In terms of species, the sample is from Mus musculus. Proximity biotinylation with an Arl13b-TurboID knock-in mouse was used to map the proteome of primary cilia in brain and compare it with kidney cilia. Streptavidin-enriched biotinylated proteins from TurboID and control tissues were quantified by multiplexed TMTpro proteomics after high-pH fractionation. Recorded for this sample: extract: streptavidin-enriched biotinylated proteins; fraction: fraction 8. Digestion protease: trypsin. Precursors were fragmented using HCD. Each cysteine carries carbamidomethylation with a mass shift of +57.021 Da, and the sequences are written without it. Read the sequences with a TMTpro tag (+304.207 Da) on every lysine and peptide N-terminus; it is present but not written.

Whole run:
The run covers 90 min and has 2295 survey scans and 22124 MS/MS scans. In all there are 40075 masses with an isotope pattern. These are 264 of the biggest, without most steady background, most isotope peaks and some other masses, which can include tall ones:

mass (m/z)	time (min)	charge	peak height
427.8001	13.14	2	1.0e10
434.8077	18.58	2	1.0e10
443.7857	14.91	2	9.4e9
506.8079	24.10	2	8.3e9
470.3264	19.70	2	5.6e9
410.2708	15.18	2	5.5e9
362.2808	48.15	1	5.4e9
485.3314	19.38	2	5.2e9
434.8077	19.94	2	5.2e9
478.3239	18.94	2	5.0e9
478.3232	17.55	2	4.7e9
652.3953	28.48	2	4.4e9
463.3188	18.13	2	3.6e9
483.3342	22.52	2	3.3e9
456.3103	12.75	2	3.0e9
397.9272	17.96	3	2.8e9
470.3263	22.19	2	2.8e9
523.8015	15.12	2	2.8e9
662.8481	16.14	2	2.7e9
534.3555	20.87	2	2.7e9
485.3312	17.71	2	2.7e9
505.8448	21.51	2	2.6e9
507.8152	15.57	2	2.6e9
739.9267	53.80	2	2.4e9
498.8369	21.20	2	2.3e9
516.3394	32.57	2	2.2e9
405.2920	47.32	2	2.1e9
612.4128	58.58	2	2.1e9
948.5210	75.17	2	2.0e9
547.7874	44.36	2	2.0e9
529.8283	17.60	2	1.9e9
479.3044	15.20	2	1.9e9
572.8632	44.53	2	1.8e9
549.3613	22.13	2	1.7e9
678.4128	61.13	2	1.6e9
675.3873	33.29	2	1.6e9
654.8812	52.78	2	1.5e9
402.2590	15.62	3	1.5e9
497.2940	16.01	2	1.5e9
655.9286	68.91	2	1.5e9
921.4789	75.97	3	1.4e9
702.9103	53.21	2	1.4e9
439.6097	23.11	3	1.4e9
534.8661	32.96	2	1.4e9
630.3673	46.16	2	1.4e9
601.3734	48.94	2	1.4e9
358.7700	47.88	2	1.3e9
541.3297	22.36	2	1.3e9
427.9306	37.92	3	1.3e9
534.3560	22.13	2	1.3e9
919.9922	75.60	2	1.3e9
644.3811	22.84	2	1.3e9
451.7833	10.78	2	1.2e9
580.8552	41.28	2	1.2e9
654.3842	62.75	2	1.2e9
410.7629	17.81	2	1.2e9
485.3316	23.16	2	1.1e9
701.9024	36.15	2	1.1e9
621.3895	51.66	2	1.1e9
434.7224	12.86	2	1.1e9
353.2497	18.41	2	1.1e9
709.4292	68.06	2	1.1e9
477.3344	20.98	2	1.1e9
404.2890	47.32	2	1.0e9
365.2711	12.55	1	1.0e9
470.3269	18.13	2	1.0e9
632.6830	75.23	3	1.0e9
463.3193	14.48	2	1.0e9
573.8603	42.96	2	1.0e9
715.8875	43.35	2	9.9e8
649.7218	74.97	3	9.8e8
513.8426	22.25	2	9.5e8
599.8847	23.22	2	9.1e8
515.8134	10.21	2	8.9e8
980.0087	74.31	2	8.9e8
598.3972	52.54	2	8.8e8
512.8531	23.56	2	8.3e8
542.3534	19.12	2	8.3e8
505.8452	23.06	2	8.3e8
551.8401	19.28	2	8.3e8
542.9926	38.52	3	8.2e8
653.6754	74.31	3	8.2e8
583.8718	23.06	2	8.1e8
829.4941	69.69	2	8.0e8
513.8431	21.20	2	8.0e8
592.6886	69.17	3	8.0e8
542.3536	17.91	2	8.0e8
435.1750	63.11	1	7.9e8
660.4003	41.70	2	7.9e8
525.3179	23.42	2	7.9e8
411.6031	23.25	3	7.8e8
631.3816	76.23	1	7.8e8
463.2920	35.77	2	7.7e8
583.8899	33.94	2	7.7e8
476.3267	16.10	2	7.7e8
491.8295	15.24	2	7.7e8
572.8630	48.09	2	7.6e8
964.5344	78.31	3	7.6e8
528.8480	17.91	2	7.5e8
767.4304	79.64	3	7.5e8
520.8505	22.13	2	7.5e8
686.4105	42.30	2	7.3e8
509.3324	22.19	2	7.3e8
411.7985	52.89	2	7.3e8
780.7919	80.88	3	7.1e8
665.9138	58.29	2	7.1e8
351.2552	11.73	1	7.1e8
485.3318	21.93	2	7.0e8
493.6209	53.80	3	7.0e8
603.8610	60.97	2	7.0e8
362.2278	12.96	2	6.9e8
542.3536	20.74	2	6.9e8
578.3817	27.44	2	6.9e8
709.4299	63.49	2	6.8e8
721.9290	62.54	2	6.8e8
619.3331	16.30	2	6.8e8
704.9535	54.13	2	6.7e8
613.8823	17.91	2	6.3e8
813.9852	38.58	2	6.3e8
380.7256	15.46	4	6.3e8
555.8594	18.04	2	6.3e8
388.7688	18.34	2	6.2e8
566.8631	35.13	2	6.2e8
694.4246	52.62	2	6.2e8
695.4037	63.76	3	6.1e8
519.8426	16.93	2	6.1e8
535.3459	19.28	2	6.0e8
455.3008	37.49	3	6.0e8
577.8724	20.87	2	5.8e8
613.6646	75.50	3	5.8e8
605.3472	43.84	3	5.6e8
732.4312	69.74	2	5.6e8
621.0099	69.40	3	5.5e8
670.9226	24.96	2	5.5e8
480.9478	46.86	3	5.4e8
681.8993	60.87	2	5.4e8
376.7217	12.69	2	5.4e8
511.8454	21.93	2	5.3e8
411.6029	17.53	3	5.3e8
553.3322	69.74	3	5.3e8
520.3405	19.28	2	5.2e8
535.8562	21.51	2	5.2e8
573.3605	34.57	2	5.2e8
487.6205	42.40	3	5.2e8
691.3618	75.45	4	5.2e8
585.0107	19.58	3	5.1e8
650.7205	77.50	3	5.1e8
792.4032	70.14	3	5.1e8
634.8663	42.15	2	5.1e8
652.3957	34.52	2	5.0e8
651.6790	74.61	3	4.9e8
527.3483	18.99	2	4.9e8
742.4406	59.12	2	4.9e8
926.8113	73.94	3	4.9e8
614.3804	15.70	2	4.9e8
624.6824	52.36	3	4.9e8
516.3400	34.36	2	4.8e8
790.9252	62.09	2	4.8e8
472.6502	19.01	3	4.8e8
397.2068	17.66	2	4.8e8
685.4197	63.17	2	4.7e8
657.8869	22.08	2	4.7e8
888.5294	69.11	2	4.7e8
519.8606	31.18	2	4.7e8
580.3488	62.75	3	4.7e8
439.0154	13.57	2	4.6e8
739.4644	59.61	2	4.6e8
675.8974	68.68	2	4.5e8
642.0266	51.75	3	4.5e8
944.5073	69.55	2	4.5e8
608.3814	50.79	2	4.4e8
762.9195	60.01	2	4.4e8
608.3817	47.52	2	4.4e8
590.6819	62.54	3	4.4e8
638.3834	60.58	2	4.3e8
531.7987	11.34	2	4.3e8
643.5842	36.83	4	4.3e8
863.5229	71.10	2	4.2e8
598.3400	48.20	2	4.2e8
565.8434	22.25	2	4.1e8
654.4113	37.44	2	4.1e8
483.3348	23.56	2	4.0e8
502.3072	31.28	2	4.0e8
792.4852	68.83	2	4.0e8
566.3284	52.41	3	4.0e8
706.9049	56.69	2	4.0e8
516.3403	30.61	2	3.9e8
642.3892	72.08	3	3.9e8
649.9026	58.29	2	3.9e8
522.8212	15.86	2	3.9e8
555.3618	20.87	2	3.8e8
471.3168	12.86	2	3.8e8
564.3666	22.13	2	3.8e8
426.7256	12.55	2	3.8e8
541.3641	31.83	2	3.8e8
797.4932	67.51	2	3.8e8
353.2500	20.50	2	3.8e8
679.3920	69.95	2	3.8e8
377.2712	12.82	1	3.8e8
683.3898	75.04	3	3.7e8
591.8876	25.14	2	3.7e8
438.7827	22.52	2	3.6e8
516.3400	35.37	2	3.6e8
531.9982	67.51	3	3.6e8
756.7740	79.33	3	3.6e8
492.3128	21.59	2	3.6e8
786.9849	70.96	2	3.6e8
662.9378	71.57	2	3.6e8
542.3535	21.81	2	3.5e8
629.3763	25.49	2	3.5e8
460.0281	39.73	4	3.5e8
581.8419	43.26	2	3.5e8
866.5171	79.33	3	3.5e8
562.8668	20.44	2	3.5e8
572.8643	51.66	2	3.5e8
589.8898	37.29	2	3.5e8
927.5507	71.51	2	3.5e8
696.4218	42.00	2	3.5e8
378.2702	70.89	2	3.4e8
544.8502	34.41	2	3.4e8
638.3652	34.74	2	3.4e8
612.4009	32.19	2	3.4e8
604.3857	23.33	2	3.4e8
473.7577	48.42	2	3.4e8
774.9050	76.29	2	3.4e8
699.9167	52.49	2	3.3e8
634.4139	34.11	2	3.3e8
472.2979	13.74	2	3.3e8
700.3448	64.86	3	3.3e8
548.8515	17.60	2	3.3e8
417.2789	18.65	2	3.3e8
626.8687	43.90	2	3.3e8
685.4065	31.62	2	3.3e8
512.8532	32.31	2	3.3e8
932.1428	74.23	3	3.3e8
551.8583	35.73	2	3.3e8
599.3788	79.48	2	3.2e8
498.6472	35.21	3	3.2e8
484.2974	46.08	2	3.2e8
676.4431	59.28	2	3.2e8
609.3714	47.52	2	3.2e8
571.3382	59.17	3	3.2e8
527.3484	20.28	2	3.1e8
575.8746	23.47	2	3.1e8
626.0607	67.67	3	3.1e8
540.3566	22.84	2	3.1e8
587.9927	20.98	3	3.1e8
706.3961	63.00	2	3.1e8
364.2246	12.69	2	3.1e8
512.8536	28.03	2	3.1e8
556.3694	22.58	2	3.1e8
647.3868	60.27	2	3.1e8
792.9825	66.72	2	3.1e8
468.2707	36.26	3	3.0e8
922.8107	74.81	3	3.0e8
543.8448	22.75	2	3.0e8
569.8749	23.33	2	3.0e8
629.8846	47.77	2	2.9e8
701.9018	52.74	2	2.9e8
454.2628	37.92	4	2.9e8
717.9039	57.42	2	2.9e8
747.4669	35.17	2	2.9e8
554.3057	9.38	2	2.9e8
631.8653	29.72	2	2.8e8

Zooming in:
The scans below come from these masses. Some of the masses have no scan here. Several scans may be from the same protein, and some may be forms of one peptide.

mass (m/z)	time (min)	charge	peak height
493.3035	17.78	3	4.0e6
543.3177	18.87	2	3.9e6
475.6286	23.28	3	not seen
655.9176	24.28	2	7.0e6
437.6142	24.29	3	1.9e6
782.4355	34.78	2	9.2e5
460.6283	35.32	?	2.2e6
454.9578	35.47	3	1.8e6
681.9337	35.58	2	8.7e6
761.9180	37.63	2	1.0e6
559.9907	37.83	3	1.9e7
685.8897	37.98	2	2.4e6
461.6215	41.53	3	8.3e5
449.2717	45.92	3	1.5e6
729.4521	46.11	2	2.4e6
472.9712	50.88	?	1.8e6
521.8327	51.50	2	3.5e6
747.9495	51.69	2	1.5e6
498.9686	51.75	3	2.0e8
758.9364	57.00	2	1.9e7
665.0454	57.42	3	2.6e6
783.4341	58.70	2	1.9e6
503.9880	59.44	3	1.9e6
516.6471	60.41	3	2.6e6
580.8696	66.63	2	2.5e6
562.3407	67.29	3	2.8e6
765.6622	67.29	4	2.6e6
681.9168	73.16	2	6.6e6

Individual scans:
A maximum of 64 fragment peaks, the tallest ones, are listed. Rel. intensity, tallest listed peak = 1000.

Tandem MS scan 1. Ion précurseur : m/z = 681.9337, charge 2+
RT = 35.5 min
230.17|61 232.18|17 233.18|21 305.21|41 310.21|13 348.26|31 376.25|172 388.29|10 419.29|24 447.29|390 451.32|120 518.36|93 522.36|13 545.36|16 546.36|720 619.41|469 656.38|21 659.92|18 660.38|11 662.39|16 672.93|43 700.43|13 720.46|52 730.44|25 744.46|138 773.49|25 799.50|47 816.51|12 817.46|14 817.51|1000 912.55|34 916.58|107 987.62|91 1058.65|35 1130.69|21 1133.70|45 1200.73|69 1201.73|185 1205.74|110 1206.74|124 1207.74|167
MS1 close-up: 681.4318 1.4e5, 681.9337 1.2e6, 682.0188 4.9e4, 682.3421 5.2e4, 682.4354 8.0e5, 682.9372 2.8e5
Annotation:
451.32 y1 +K
522.36 y2 +A
619.41 y3 +P
720.46 y4 +T
817.51 y5 +P
916.58 y6 +V
987.62 y7 +A
376.25 b1 +A
447.29 b2 +A
546.36 b3 +V
744.46 b5 +PT
912.55 b7 +PA
799.50 y5-H2O
348.26 a1
419.29 a2
518.36 a3
672.93 precursor-H2O++
305.21 intact tag
Assignment: AAVPTPAK (high)

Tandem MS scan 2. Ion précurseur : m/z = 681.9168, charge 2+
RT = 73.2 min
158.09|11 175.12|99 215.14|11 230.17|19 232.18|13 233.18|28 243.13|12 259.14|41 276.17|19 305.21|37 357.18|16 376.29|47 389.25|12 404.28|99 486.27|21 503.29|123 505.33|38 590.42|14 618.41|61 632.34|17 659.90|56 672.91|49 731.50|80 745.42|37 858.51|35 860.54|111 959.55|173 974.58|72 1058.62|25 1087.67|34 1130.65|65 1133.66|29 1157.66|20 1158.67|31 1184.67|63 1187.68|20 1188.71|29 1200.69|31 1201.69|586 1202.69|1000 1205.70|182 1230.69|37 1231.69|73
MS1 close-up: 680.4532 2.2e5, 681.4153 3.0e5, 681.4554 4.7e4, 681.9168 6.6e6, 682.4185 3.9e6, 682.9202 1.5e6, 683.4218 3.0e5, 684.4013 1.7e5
Annotation:
175.12 y1 +R
276.17 y2 +T
389.25 y3 +L
503.29 y4 +N
632.34 y5 +E
745.42 y6 +L
858.51 y7 +L
959.55 y8 +T
404.28 b1 +V
505.33 b2 +T
618.41 b3 +L
731.50 b4 +L
860.54 b5 +E
974.58 b6 +N
1087.67 b7 +L
1188.71 b8 +T
158.09 y1-NH3
259.14 y2-NH3
486.27 y4-NH3
376.29 a1
590.42 a3
672.91 precursor-H2O++
357.18 int LEN
305.21 intact tag
Assignment: VTLLENLTR (high)

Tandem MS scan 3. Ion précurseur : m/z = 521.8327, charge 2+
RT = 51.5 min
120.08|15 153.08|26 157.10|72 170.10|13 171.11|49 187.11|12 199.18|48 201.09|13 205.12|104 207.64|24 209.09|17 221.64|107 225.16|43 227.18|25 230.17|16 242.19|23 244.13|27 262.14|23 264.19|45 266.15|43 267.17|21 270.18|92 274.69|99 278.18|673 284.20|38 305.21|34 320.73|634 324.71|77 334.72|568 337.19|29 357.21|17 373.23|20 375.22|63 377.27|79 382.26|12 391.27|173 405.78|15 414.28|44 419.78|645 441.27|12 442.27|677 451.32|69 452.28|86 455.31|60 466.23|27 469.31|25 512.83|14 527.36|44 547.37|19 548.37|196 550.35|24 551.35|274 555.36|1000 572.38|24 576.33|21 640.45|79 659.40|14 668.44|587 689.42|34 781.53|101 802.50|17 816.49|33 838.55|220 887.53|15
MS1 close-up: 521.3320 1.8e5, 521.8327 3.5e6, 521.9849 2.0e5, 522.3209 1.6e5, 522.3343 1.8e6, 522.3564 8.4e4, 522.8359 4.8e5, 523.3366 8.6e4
Annotation:
205.12 y2 +VS
262.14 y3 +G
375.22 y4 +I
442.27 b1 +H
555.36 b2 +L
668.44 b3 +I
781.53 b4 +I
391.27 b4++
838.55 b5 +G
419.78 b5++
469.31 b6++ +V
187.11 y2-H2O
244.13 y3-H2O
357.21 y4-H2O
382.26 b4-H2O++
414.28 a1
527.36 a2
640.45 a3
512.83 precursor-H2O++
157.10 int GV
171.11 int IG
199.18 int LI-CO
227.18 int LI
270.18 int IGV
284.20 int IIG
305.21 intact tag
Assignment: HLIIGVS (medium) / HLILGVS (very low)
Mass alone cannot separate the I and L versions.

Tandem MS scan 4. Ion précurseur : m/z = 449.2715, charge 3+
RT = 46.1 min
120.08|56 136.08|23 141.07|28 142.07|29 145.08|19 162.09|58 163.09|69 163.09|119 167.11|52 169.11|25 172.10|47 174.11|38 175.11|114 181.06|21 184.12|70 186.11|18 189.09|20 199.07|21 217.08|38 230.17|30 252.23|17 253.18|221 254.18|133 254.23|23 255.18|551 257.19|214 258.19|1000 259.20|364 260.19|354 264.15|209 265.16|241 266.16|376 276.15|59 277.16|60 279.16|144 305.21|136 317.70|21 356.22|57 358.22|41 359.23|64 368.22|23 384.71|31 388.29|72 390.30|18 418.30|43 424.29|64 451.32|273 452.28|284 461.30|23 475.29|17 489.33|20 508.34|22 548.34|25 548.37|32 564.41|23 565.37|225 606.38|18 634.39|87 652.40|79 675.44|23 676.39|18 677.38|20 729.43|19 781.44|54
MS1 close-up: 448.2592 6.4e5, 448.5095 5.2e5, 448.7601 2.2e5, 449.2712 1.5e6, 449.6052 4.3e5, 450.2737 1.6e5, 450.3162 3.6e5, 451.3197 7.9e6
Annotation:
451.32 y1 +K
508.34 y2 +G
652.40 y4 +SG
452.28 b1 +F
565.37 b2 +L
781.44 b4 +ES
548.34 y3-NH3
634.39 y4-H2O
317.70 y4-H2O++
676.39 b3-H2O
424.29 a1
120.08 imm F
305.21 intact tag
Assignment: FLESGGK (high)

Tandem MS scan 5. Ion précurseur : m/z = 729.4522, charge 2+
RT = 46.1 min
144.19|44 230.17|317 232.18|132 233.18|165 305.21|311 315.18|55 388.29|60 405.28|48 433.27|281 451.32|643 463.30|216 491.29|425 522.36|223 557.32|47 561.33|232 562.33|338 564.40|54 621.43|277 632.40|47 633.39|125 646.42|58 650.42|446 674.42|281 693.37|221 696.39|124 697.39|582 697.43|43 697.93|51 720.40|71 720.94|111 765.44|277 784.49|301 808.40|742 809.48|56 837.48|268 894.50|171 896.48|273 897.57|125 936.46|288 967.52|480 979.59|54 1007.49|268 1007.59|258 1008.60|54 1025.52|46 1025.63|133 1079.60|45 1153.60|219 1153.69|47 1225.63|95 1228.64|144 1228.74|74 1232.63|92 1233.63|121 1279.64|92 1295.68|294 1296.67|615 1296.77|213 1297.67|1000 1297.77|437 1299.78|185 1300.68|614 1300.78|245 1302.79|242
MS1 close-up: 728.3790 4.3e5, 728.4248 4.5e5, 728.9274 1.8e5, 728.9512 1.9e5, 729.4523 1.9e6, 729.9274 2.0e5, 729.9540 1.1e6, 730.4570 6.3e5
Annotation:
451.32 y1 +K
564.40 y2 +I
621.43 y3 +G
784.49 y4 +Y
897.57 y5 +L
1025.63 y6 +Q
433.27 b1 +Q
561.33 b2 +Q
674.42 b3 +L
837.48 b4 +Y
894.50 b5 +G
1007.59 b6 +I
1008.60 y6-NH3
405.28 a1
646.42 a3
809.48 a4
979.59 a6
720.94 precursor-NH3++
305.21 intact tag
Assignment: QQLYGIK (high)

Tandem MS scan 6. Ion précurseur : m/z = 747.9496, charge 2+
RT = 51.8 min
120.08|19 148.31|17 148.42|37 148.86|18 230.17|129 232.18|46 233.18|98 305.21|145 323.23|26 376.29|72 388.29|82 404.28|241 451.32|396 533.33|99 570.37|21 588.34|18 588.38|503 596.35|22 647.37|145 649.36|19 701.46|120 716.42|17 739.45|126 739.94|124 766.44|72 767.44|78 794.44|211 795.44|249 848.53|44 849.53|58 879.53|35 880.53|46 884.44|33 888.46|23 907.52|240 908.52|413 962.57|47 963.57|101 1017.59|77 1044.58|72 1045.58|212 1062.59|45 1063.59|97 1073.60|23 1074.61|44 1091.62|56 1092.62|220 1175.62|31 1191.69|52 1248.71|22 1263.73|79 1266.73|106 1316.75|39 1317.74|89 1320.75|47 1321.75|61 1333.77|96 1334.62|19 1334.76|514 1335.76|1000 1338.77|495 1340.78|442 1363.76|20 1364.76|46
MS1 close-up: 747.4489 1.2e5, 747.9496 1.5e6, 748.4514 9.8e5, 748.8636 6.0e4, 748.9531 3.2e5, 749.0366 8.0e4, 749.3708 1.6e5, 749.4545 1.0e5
Annotation:
451.32 y1 +K
588.38 y2 +H
701.46 y3 +I
848.53 y4 +F
962.57 y5 +N
1091.62 y6 +E
404.28 b1 +V
533.33 b2 +E
647.37 b3 +N
794.44 b4 +F
907.52 b5 +I
1044.58 b6 +H
570.37 y2-H2O
1073.60 y6-H2O
376.29 a1
766.44 a4
879.53 a5
120.08 imm F
305.21 intact tag
Assignment: VENFIHK (high)

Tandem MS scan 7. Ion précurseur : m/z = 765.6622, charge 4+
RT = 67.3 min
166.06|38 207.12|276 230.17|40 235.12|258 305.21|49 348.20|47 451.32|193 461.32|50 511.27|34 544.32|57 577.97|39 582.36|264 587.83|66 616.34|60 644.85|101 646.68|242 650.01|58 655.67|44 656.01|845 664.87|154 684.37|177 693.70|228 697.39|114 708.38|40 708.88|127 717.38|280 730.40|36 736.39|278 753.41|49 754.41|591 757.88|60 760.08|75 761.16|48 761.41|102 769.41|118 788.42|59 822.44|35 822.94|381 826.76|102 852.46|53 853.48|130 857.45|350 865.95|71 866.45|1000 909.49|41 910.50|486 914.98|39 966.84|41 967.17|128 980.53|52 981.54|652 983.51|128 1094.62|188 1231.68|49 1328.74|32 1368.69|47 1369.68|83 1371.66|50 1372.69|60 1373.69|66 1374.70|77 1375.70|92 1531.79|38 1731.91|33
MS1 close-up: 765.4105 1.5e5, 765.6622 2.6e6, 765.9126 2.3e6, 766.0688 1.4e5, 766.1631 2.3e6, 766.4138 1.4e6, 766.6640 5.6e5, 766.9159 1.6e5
Annotation:
451.32 y1 +K
582.36 y2 +M
697.39 y3 +D
754.41 y4 +G
853.48 y5 +V
910.50 y6 +G
981.54 y7 +A
1094.62 y8 +I
1231.68 y9 +H
616.34 y9++
1328.74 y10 +P
664.87 y10++
708.38 y11++ +S
822.44 y13++ +DL
461.32 b1 +R
544.32 b7++
587.83 b8++ +S
644.85 b9++ +N
708.88 b10++ +Q
1531.79 b11 +D
822.94 b12++ +L
1731.91 b13 +S
866.45 b13++
914.98 b14++ +P
983.51 b15++ +H
656.01 b15+++
693.70 b16+++ +I
717.38 b17+++ +A
736.39 b18+++ +G
769.41 b19+++ +V
788.42 b20+++ +G
826.76 b21+++ +D
757.88 b11-NH3++
857.45 b13-H2O++
761.16 precursor-H2O++++
761.41 precursor-NH3++++
207.12 int PH-CO
235.12 int PH
348.20 int PHI
305.21 intact tag
Assignment: RPPMLTSSNQDLSPHIAGVGDMK (high)

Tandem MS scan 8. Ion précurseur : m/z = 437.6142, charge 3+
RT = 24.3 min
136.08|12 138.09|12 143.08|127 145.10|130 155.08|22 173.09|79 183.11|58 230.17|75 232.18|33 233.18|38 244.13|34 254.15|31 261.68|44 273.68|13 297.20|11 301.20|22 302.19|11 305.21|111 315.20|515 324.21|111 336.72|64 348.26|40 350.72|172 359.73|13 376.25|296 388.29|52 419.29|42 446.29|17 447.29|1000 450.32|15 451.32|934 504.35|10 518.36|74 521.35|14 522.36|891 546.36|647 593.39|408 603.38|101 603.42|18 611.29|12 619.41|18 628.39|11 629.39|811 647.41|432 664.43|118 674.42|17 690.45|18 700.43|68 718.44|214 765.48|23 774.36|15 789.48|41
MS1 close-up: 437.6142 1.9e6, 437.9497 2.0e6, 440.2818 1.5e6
Annotation:
451.32 y1 +K
522.36 y2 +A
261.68 y2++
593.39 y3 +A
297.20 y3++
664.43 y4 +A
765.48 y5 +T
376.25 b1 +A
447.29 b2 +A
546.36 b3 +V
647.41 b4 +T
718.44 b5 +A
789.48 b6 +A
504.35 y2-H2O
324.21 y4-NH3++
629.39 b4-H2O
700.43 b5-H2O
348.26 a1
419.29 a2
518.36 a3
619.41 a4
690.45 a5
143.08 int AA
145.10 int TA-CO
155.08 int TA-H2O
173.09 int TA
244.13 int TAA
305.21 intact tag
Assignment: AAVTAAAK (high)

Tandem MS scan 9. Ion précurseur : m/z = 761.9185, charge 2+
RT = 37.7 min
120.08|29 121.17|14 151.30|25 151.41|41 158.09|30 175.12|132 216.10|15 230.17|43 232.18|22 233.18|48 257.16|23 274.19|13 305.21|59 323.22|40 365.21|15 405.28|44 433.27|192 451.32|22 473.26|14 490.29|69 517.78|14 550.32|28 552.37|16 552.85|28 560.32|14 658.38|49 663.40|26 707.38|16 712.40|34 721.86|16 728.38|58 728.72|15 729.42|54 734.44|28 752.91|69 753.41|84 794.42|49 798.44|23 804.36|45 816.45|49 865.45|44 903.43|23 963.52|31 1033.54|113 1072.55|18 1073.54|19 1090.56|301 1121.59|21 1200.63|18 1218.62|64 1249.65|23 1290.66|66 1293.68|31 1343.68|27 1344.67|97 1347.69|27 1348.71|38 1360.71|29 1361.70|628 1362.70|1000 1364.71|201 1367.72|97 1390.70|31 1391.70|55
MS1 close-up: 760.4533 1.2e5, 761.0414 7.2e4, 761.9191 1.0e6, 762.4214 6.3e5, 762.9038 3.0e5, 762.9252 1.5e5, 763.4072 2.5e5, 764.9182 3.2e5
Annotation:
175.12 y1 +R
274.19 y2 +V
560.32 y5 +ASQ
707.38 y6 +F
794.42 y7 +S
865.45 y8 +A
1033.54 y10 +PA
1090.56 y11 +G
433.27 b1 +Q
490.29 b2 +G
658.38 b4 +PA
729.42 b5 +A
816.45 b6 +S
963.52 b7 +F
1121.59 b9 +AS
1249.65 b10 +Q
158.09 y1-NH3
257.16 y2-NH3
1072.55 y11-H2O
1073.54 y11-NH3
712.40 b5-NH3
798.44 b6-H2O
405.28 a1
752.91 precursor-H2O++
753.41 precursor-NH3++
120.08 imm F
305.21 intact tag
Assignment: QGPAASFASQVR (high)

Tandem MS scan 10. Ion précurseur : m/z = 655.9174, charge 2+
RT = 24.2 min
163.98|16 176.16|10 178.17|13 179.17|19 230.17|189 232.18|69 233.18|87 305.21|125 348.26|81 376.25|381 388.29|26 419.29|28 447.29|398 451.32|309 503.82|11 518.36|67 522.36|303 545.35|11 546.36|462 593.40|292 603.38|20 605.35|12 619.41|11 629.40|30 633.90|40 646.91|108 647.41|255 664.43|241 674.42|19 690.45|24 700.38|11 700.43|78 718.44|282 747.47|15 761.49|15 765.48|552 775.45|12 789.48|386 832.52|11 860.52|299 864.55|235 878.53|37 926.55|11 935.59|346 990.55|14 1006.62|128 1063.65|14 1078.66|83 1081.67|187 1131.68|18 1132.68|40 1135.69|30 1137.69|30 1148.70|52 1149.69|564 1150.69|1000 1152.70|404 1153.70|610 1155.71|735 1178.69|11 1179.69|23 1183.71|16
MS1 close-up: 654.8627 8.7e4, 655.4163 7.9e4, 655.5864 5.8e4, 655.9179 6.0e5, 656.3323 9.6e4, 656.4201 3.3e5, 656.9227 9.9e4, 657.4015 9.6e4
Same neutral mass as scan 8, in a different charge state and at about the same time. The peaks in common include that scan's b4, b5, b6, y1, y2, y3, y4 and y5.
Annotation:
451.32 y1 +K
522.36 y2 +A
593.40 y3 +A
664.43 y4 +A
765.48 y5 +T
864.55 y6 +V
935.59 y7 +A
376.25 b1 +A
447.29 b2 +A
546.36 b3 +V
647.41 b4 +T
718.44 b5 +A
789.48 b6 +A
860.52 b7 +A
747.47 y5-H2O
629.40 b4-H2O
700.43 b5-H2O
348.26 a1
419.29 a2
518.36 a3
619.41 a4
690.45 a5
761.49 a6
832.52 a7
646.91 precursor-H2O++
305.21 intact tag
Assignment: AAVTAAAK (high)

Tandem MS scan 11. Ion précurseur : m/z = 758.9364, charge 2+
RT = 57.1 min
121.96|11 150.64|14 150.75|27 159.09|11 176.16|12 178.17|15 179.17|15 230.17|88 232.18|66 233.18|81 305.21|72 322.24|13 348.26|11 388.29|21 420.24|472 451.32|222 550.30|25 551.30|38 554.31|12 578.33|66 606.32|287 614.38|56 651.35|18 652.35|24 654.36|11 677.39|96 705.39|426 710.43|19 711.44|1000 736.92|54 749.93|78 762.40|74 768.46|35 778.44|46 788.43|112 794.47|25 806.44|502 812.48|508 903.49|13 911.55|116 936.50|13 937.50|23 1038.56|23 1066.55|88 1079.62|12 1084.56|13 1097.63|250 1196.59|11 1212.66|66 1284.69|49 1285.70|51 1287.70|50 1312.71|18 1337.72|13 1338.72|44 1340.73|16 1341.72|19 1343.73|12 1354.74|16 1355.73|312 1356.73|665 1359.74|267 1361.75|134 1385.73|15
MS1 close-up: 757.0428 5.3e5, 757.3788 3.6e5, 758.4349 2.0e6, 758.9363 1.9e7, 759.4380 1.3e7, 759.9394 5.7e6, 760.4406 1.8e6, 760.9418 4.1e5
Annotation:
451.32 y1 +K
614.38 y2 +Y
711.44 y3 +P
812.48 y4 +T
911.55 y5 +V
1097.63 y6 +W
420.24 b1 +D
606.32 b2 +W
705.39 b3 +V
806.44 b4 +T
903.49 b5 +P
1066.55 b6 +Y
794.47 y4-H2O
1079.62 y6-H2O
788.43 b4-H2O
578.33 a2
677.39 a3
778.44 a4
1038.56 a6
749.93 precursor-H2O++
159.09 imm W
305.21 intact tag
Assignment: DWVTPYK (high)

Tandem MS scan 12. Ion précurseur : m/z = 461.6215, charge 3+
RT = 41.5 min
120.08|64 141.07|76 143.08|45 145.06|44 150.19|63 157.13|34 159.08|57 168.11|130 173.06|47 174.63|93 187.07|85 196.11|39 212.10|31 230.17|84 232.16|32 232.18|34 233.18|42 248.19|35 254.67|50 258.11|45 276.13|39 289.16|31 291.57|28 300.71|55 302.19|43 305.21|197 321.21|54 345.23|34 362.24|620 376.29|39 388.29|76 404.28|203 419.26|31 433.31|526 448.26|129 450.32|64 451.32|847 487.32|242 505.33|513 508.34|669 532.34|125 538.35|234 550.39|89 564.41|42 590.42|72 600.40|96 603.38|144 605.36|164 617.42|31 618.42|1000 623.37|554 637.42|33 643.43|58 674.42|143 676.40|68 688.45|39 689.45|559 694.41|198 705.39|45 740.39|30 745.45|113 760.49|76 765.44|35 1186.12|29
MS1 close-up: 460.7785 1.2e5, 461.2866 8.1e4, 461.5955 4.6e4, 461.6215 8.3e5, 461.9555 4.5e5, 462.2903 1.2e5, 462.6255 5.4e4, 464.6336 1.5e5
Annotation:
451.32 y1 +K
508.34 y2 +G
254.67 y2++
623.37 y3 +N(deam)
694.41 y4 +A
765.44 y5 +A
404.28 b1 +V
505.33 b2 +T
618.42 b3 +L
689.45 b4 +A
760.49 b5 +A
433.31 y1-H2O
605.36 y3-H2O
676.40 y4-H2O
487.32 b2-H2O
600.40 b3-H2O
376.29 a1
590.42 a3
143.08 int AA
145.06 int N(deam)G-CO
159.08 int AN(deam)-CO
173.06 int N(deam)G
187.07 int AN(deam)
258.11 int AAN(deam)
305.21 intact tag
Assignment: VTLAAN(deam)GK (high)

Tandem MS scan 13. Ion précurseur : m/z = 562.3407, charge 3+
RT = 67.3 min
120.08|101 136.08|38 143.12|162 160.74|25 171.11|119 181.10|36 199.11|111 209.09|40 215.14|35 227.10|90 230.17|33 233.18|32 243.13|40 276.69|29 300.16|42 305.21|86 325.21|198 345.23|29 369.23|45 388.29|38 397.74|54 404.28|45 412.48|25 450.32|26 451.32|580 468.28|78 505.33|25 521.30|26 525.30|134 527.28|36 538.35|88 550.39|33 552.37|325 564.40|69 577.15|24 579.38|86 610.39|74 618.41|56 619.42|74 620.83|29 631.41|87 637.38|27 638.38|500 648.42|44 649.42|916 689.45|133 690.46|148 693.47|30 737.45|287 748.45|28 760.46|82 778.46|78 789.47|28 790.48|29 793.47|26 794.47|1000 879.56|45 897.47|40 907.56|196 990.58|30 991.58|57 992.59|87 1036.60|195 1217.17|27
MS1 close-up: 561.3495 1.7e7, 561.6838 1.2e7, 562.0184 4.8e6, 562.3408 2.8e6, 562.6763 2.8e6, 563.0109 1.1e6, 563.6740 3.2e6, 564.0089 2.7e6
Annotation:
451.32 y1 +K
552.37 y2 +T
276.69 y2++
649.42 y3 +P
325.21 y3++
778.46 y4 +E
468.28 b1 +Y
525.30 b2 +G
638.38 b3 +L
737.45 b4 +V
794.47 b5 +G
907.56 b6 +L
1036.60 b7 +E
631.41 y3-H2O
760.46 y4-H2O
610.39 a3
879.56 a6
143.12 int GL-CO
171.11 int GL
181.10 int PT-H2O
199.11 int PT
209.09 int EP-H2O
215.14 int LE-CO
227.10 int EP
243.13 int LE
300.16 int GLE
136.08 imm Y
305.21 intact tag
Assignment: YGLVGLEPTK (high)

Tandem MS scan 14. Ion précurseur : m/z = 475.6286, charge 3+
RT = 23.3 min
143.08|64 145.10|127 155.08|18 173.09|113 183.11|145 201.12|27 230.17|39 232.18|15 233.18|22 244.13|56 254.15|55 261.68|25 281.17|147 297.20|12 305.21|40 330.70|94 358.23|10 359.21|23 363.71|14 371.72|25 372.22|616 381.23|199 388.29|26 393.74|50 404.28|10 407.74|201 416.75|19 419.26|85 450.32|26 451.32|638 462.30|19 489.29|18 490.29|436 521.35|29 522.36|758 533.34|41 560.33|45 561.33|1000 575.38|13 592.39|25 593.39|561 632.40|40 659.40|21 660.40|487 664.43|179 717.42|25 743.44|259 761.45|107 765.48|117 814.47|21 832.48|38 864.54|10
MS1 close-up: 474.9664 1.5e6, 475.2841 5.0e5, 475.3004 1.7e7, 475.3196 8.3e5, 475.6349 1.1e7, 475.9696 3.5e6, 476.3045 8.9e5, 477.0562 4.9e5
Compared with scan 8, the neutral mass is about 114.04 Da heavier. The peaks in common include that scan's y1, y2, y2++, y3, y3++, y4 and y5. Moved by the same mass: that scan's b1 to 490.29 (b2 here), b2 to 561.33 (b3 here), b3 to 660.40 (b4 here), b4 to 761.45 (b5 here), b5 to 832.48 (b6 here).
Annotation:
451.32 y1 +K
522.36 y2 +A
261.68 y2++
593.39 y3 +A
297.20 y3++
664.43 y4 +A
765.48 y5 +T
864.54 y6 +V
419.26 b1 +N
490.29 b2 +A
561.33 b3 +A
660.40 b4 +V
761.45 b5 +T
832.48 b6 +A
575.38 y3-H2O
743.44 b5-H2O
814.47 b6-H2O
462.30 a2
533.34 a3
632.40 a4
143.08 int AA
145.10 int TA-CO
155.08 int TA-H2O
173.09 int TA
183.11 int VT-H2O
201.12 int VT
244.13 int TAA
305.21 intact tag
Assignment: NAAVTAAAK (high)

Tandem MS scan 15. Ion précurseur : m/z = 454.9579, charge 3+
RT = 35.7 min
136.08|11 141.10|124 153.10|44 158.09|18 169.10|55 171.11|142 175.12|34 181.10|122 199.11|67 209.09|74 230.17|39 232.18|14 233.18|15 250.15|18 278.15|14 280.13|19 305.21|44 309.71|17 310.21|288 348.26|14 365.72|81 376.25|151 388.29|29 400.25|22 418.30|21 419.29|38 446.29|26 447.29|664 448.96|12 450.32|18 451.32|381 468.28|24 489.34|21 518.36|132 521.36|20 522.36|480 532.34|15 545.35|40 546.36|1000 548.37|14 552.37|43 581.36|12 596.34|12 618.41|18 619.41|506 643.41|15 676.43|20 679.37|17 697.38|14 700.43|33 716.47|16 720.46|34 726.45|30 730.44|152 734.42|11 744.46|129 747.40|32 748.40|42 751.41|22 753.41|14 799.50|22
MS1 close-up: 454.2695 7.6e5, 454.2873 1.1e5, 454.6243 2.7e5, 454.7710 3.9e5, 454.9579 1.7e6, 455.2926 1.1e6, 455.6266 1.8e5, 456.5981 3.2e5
The same neutral mass as scan 1, in a different charge state and at about the same time. Shared peaks include that scan's b1, b2, b3, b5, y1, y2, y3 and y4.
Annotation:
451.32 y1 +K
522.36 y2 +A
619.41 y3 +P
310.21 y3++
720.46 y4 +T
376.25 b1 +A
447.29 b2 +A
546.36 b3 +V
643.41 b4 +P
744.46 b5 +T
799.50 y5-H2O
400.25 y5-H2O++
726.45 b5-H2O
348.26 a1
419.29 a2
518.36 a3
716.47 a5
448.96 precursor-H2O+++
141.10 int PA-CO
169.10 int PA
171.11 int AV
181.10 int PT-H2O
199.11 int PT
305.21 intact tag
Assignment: AAVPTPAK (high)

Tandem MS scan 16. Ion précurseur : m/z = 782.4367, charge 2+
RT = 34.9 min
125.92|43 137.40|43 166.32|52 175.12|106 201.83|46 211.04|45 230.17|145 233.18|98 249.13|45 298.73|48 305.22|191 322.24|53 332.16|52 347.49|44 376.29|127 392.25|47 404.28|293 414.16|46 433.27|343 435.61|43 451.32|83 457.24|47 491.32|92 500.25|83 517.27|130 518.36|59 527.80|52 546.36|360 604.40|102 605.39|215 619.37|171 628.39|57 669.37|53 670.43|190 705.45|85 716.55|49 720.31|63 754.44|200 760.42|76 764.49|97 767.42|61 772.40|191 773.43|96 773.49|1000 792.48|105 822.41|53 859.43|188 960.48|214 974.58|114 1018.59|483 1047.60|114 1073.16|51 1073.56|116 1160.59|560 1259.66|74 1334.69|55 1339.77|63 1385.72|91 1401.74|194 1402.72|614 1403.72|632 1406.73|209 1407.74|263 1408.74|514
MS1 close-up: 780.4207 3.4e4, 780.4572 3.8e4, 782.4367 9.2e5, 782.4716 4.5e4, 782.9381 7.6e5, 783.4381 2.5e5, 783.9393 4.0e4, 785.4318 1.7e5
Annotation:
175.12 y1 +R
517.27 y5
772.40 y8 +PSA
859.43 y9 +S
960.48 y10 +T
1073.56 y11 +L
1160.59 y12 +S
404.28 b1 +V
491.32 b2 +S
604.40 b3 +L
705.45 b4 +T
792.48 b5 +S
1047.60 b8 +PSA
332.16 y3-NH3
500.25 y5-NH3
376.29 a1
764.49 a5
773.43 precursor-H2O++
305.22 intact tag
Assignment: VSLTSPSAPASSR (high)

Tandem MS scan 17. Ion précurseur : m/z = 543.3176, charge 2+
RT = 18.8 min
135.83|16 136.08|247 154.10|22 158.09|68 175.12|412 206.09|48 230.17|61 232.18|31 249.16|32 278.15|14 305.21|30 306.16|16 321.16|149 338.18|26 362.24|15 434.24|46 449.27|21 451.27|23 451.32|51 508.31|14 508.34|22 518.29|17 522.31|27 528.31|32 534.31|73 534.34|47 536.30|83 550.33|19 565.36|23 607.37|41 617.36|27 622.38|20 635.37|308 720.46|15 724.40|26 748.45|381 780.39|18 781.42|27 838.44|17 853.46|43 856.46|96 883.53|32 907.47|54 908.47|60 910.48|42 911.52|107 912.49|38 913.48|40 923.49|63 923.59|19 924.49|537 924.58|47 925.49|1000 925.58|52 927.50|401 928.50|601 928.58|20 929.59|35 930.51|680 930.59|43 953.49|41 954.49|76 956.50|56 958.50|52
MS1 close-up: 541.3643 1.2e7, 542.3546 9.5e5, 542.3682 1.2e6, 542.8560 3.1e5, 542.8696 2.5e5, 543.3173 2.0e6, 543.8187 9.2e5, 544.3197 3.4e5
Annotation:
175.12 y1 +R
338.18 y2 +Y
451.27 y3 +L
550.33 y4 +V
724.40 y6 +SS
362.24 b1 +G
449.27 b2 +S
536.30 b3 +S
635.37 b4 +V
748.45 b5 +L
911.52 b6 +Y
158.09 y1-NH3
321.16 y2-NH3
434.24 y3-NH3
518.29 b3-H2O
617.36 b4-H2O
508.31 a3
607.37 a4
720.46 a5
883.53 a6
534.31 precursor-H2O++
136.08 imm Y
305.21 intact tag
Assignment: GSSVLYR (high)

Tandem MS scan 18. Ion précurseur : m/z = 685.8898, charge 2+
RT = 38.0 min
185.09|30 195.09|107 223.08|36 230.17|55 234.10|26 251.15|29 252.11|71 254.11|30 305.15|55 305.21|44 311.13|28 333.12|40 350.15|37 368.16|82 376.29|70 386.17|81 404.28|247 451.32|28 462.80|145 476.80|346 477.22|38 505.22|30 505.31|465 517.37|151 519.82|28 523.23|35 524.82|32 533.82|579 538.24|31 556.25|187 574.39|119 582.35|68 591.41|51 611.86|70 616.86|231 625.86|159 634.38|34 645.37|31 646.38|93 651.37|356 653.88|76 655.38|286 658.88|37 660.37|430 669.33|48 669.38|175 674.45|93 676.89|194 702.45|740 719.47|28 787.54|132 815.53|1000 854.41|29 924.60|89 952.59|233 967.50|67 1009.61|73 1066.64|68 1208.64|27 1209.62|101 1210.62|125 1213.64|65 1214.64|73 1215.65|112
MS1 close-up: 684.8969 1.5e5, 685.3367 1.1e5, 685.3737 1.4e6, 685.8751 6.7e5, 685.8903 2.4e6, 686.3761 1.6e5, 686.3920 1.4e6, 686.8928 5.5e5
Annotation:
556.25 y4
669.33 y5 +I
854.41 y7 +GQ
967.50 y8 +L
404.28 b1 +V
517.37 b2 +L
574.39 b3 +G
702.45 b4 +Q
815.53 b5 +I
538.24 y4-H2O
376.29 a1
674.45 a4
787.54 a5
676.89 precursor-H2O++
305.21 intact tag
Assignment: VLGQIEDHR (fairly high)

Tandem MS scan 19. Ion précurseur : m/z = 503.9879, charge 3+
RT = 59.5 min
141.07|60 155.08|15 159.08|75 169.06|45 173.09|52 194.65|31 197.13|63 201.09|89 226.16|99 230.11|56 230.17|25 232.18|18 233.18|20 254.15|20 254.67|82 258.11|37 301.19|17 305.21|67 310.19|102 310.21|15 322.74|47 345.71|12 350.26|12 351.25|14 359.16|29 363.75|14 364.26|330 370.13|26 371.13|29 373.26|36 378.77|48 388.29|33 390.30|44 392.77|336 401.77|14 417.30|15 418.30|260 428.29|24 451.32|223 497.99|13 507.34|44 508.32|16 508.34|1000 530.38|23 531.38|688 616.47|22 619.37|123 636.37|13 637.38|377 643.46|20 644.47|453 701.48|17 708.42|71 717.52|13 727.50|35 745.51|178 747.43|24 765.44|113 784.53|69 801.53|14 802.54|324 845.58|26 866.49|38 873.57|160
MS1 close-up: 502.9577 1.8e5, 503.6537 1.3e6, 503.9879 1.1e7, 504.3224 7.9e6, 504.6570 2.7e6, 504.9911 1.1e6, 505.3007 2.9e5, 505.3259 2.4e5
Annotation:
451.32 y1 +K
226.16 y1++
508.34 y2 +G
254.67 y2++
637.38 y3 +E
708.42 y4 +A
765.44 y5 +G
866.49 y6 +T
418.30 b1 +L
531.38 b2 +I
644.47 b3 +L
745.51 b4 +T
802.54 b5 +G
873.57 b6 +A
619.37 y3-H2O
310.19 y3-H2O++
345.71 y4-H2O++
747.43 y5-H2O
727.50 b4-H2O
784.53 b5-H2O
390.30 a1
616.47 a3
717.52 a4
845.58 a6
497.99 precursor-H2O+++
141.07 int TG-H2O
159.08 int TG
173.09 int AE-CO
201.09 int AE
230.11 int TGA
258.11 int GAE
359.16 int TGAE
305.21 intact tag
Assignment: LILTGAEGK (high)

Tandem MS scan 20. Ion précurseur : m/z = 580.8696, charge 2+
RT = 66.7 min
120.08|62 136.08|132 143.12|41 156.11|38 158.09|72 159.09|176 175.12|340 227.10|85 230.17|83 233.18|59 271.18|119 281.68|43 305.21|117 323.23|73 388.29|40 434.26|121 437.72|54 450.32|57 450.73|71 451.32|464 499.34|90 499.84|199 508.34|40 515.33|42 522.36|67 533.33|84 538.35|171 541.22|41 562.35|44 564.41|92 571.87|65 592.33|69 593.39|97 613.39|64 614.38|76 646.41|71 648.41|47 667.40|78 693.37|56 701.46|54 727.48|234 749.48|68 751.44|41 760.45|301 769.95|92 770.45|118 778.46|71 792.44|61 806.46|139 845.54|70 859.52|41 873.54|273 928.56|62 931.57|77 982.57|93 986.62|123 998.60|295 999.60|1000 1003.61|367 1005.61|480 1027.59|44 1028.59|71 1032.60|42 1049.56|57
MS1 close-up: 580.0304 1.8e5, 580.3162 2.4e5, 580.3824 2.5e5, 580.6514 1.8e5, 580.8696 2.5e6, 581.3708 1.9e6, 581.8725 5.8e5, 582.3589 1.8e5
Annotation:
175.12 y1 +R
515.33 y5
727.48 y7 +VL
434.26 b1 +E
533.33 b2 +V
646.41 b3 +L
760.45 b5 +GG
873.54 b6 +L
986.62 b7 +L
158.09 y1-NH3
271.18 y2-NH3
845.54 a6
571.87 precursor-H2O++
305.21 intact tag
Assignment: EVLGGLLR (high)

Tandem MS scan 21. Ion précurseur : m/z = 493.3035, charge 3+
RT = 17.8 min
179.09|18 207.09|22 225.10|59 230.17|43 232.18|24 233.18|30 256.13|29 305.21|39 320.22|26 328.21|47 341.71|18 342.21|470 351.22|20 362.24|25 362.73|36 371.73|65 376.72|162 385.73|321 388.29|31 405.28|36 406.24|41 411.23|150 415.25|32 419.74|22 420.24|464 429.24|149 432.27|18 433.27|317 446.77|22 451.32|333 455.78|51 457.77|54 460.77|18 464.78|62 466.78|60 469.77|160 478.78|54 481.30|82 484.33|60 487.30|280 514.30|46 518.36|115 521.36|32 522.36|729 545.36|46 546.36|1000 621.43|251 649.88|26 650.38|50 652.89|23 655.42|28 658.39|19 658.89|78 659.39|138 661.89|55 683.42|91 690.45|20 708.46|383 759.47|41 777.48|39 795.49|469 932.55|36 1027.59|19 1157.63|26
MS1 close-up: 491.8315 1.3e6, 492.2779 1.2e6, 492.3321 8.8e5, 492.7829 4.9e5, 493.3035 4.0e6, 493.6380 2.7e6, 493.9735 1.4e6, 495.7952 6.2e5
Annotation:
451.32 y1 +K
522.36 y2 +A
621.43 y3 +V
708.46 y4 +S
795.49 y5 +S
932.55 y6 +H
466.78 y6++
362.24 b1 +G
433.27 b2 +A
546.36 b3 +I
683.42 b4 +H
342.21 b4++
385.73 b5++ +S
429.24 b6++ +S
478.78 b7++ +V
1027.59 b8 +A
514.30 b8++
690.45 y4-H2O
777.48 y5-H2O
457.77 y6-H2O++
376.72 b5-H2O++
420.24 b6-H2O++
469.77 b7-H2O++
405.28 a2
518.36 a3
655.42 a4
487.30 precursor-H2O+++
207.09 int HS-H2O
225.10 int HS
305.21 intact tag
Assignment: GAIHSSVAK (high)

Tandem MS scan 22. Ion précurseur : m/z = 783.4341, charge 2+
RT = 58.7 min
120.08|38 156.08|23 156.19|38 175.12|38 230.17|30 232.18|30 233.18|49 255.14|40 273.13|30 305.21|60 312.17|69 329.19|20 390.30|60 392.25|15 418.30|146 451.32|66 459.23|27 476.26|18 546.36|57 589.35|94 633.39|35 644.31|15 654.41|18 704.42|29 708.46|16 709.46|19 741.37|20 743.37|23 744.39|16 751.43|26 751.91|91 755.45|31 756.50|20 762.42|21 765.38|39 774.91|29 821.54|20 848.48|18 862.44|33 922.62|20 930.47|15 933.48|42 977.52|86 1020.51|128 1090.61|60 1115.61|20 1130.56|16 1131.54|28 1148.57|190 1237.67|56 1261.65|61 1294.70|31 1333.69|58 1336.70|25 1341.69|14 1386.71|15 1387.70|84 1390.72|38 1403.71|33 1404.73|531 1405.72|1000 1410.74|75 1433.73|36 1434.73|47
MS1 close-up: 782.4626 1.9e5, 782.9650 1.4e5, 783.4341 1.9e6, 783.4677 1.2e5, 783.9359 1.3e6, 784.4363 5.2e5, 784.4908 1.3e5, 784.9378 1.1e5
Annotation:
175.12 y1 +R
329.19 y3 +GP
476.26 y4 +F
589.35 y5 +L
862.44 y8 +GSE
933.48 y9 +A
1020.51 y10 +S
1148.57 y11 +Q
418.30 b1 +L
546.36 b2 +Q
633.39 b3 +S
704.42 b4 +A
848.48 b6 +GS
977.52 b7 +E
1090.61 b8 +L
1237.67 b9 +F
1294.70 b10 +G
255.14 y2-NH3
312.17 y3-NH3
459.23 y4-NH3
1130.56 y11-H2O
1131.54 y11-NH3
390.30 a1
774.91 precursor-NH3++
120.08 imm F
305.21 intact tag
Assignment: LQSAGSELFGPR (high)

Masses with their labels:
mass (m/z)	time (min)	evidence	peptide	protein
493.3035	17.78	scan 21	GAIHSSVAK	Atp5f1c
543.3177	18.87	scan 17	GSSVLYR	Reep2
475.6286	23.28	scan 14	NAAVTAAAK	Reep2
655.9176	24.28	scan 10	AAVTAAAK	Reep2
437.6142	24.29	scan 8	AAVTAAAK	Reep2
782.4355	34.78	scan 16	VSLTSPSAPASSR	Ppfia3
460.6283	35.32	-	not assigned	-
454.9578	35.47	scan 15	AAVPTPAK	Ncl
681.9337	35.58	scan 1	AAVPTPAK	Ncl
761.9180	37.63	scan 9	QGPAASFASQVR	Cul9
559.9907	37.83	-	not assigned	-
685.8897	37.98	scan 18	VLGQIEDHR	Cul9 (or a close relative)
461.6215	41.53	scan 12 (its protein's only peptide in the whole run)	VTLAAN(deam)GK	Slc1a2 (rests on one peptide)
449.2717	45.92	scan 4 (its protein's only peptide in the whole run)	FLESGGK	Gulp1 (rests on one peptide)
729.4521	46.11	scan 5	QQLYGIK	Slc25a51
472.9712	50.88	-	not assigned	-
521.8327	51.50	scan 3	HLIIGVS (I or L uncertain)	Atp5f1c (or a close relative)
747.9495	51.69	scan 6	VENFIHK	Pitpna
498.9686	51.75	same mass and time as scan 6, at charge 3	VENFIHK	Pitpna
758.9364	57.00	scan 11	DWVTPYK	Anapc5
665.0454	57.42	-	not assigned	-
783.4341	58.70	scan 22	LQSAGSELFGPR	Cul9
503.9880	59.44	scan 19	LILTGAEGK	Anapc5
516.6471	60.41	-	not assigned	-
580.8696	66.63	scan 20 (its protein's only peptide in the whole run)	EVLGGLLR	Snx32 (rests on one peptide)
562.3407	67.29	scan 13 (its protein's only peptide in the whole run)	YGLVGLEPTK	Spryd4 (rests on one peptide)
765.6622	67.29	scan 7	RPPMLTSSNQDLSPHIAGVGDMK	Slc25a51
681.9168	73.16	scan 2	VTLLENLTR	Cul9 (or a close relative)

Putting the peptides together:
- Scans 2, 9, 18 and 22: 4 peptides of Cullin-9 (Cul9, Q80TT8). These scans cover residues 1132-1140, 1263-1271, 1414-1425 and 1512-1523 of its 2530 residues. 2 of the peptides could also come from a close relative.
- Scans 3 and 21: 2 peptides of ATP synthase F(1) complex subunit gamma, mitochondrial (Atp5f1c, Q91VR2). These scans cover residues 91-97 and 104-112 of its 298 residues. 1 of the peptides could also come from a close relative.
- Scans 5 and 7: 2 peptides of Mitochondrial nicotinamide adenine dinucleotide transporter SLC25A51 (Slc25a51, Q5HZI9). These scans cover residues 10-32 and 58-64 of its 298 residues.
- Scans 8, 10, 14 and 17: 3 peptides of Receptor expression-enhancing protein 2 (Reep2, Q8VCD6). These scans cover residues 83-89 and 131-139 of its 254 residues.
- Scans 11 and 19: 2 peptides of Anaphase-promoting complex subunit 5 (Anapc5, Q8BTZ4). These scans cover residues 16-22 and 266-274 of its 740 residues.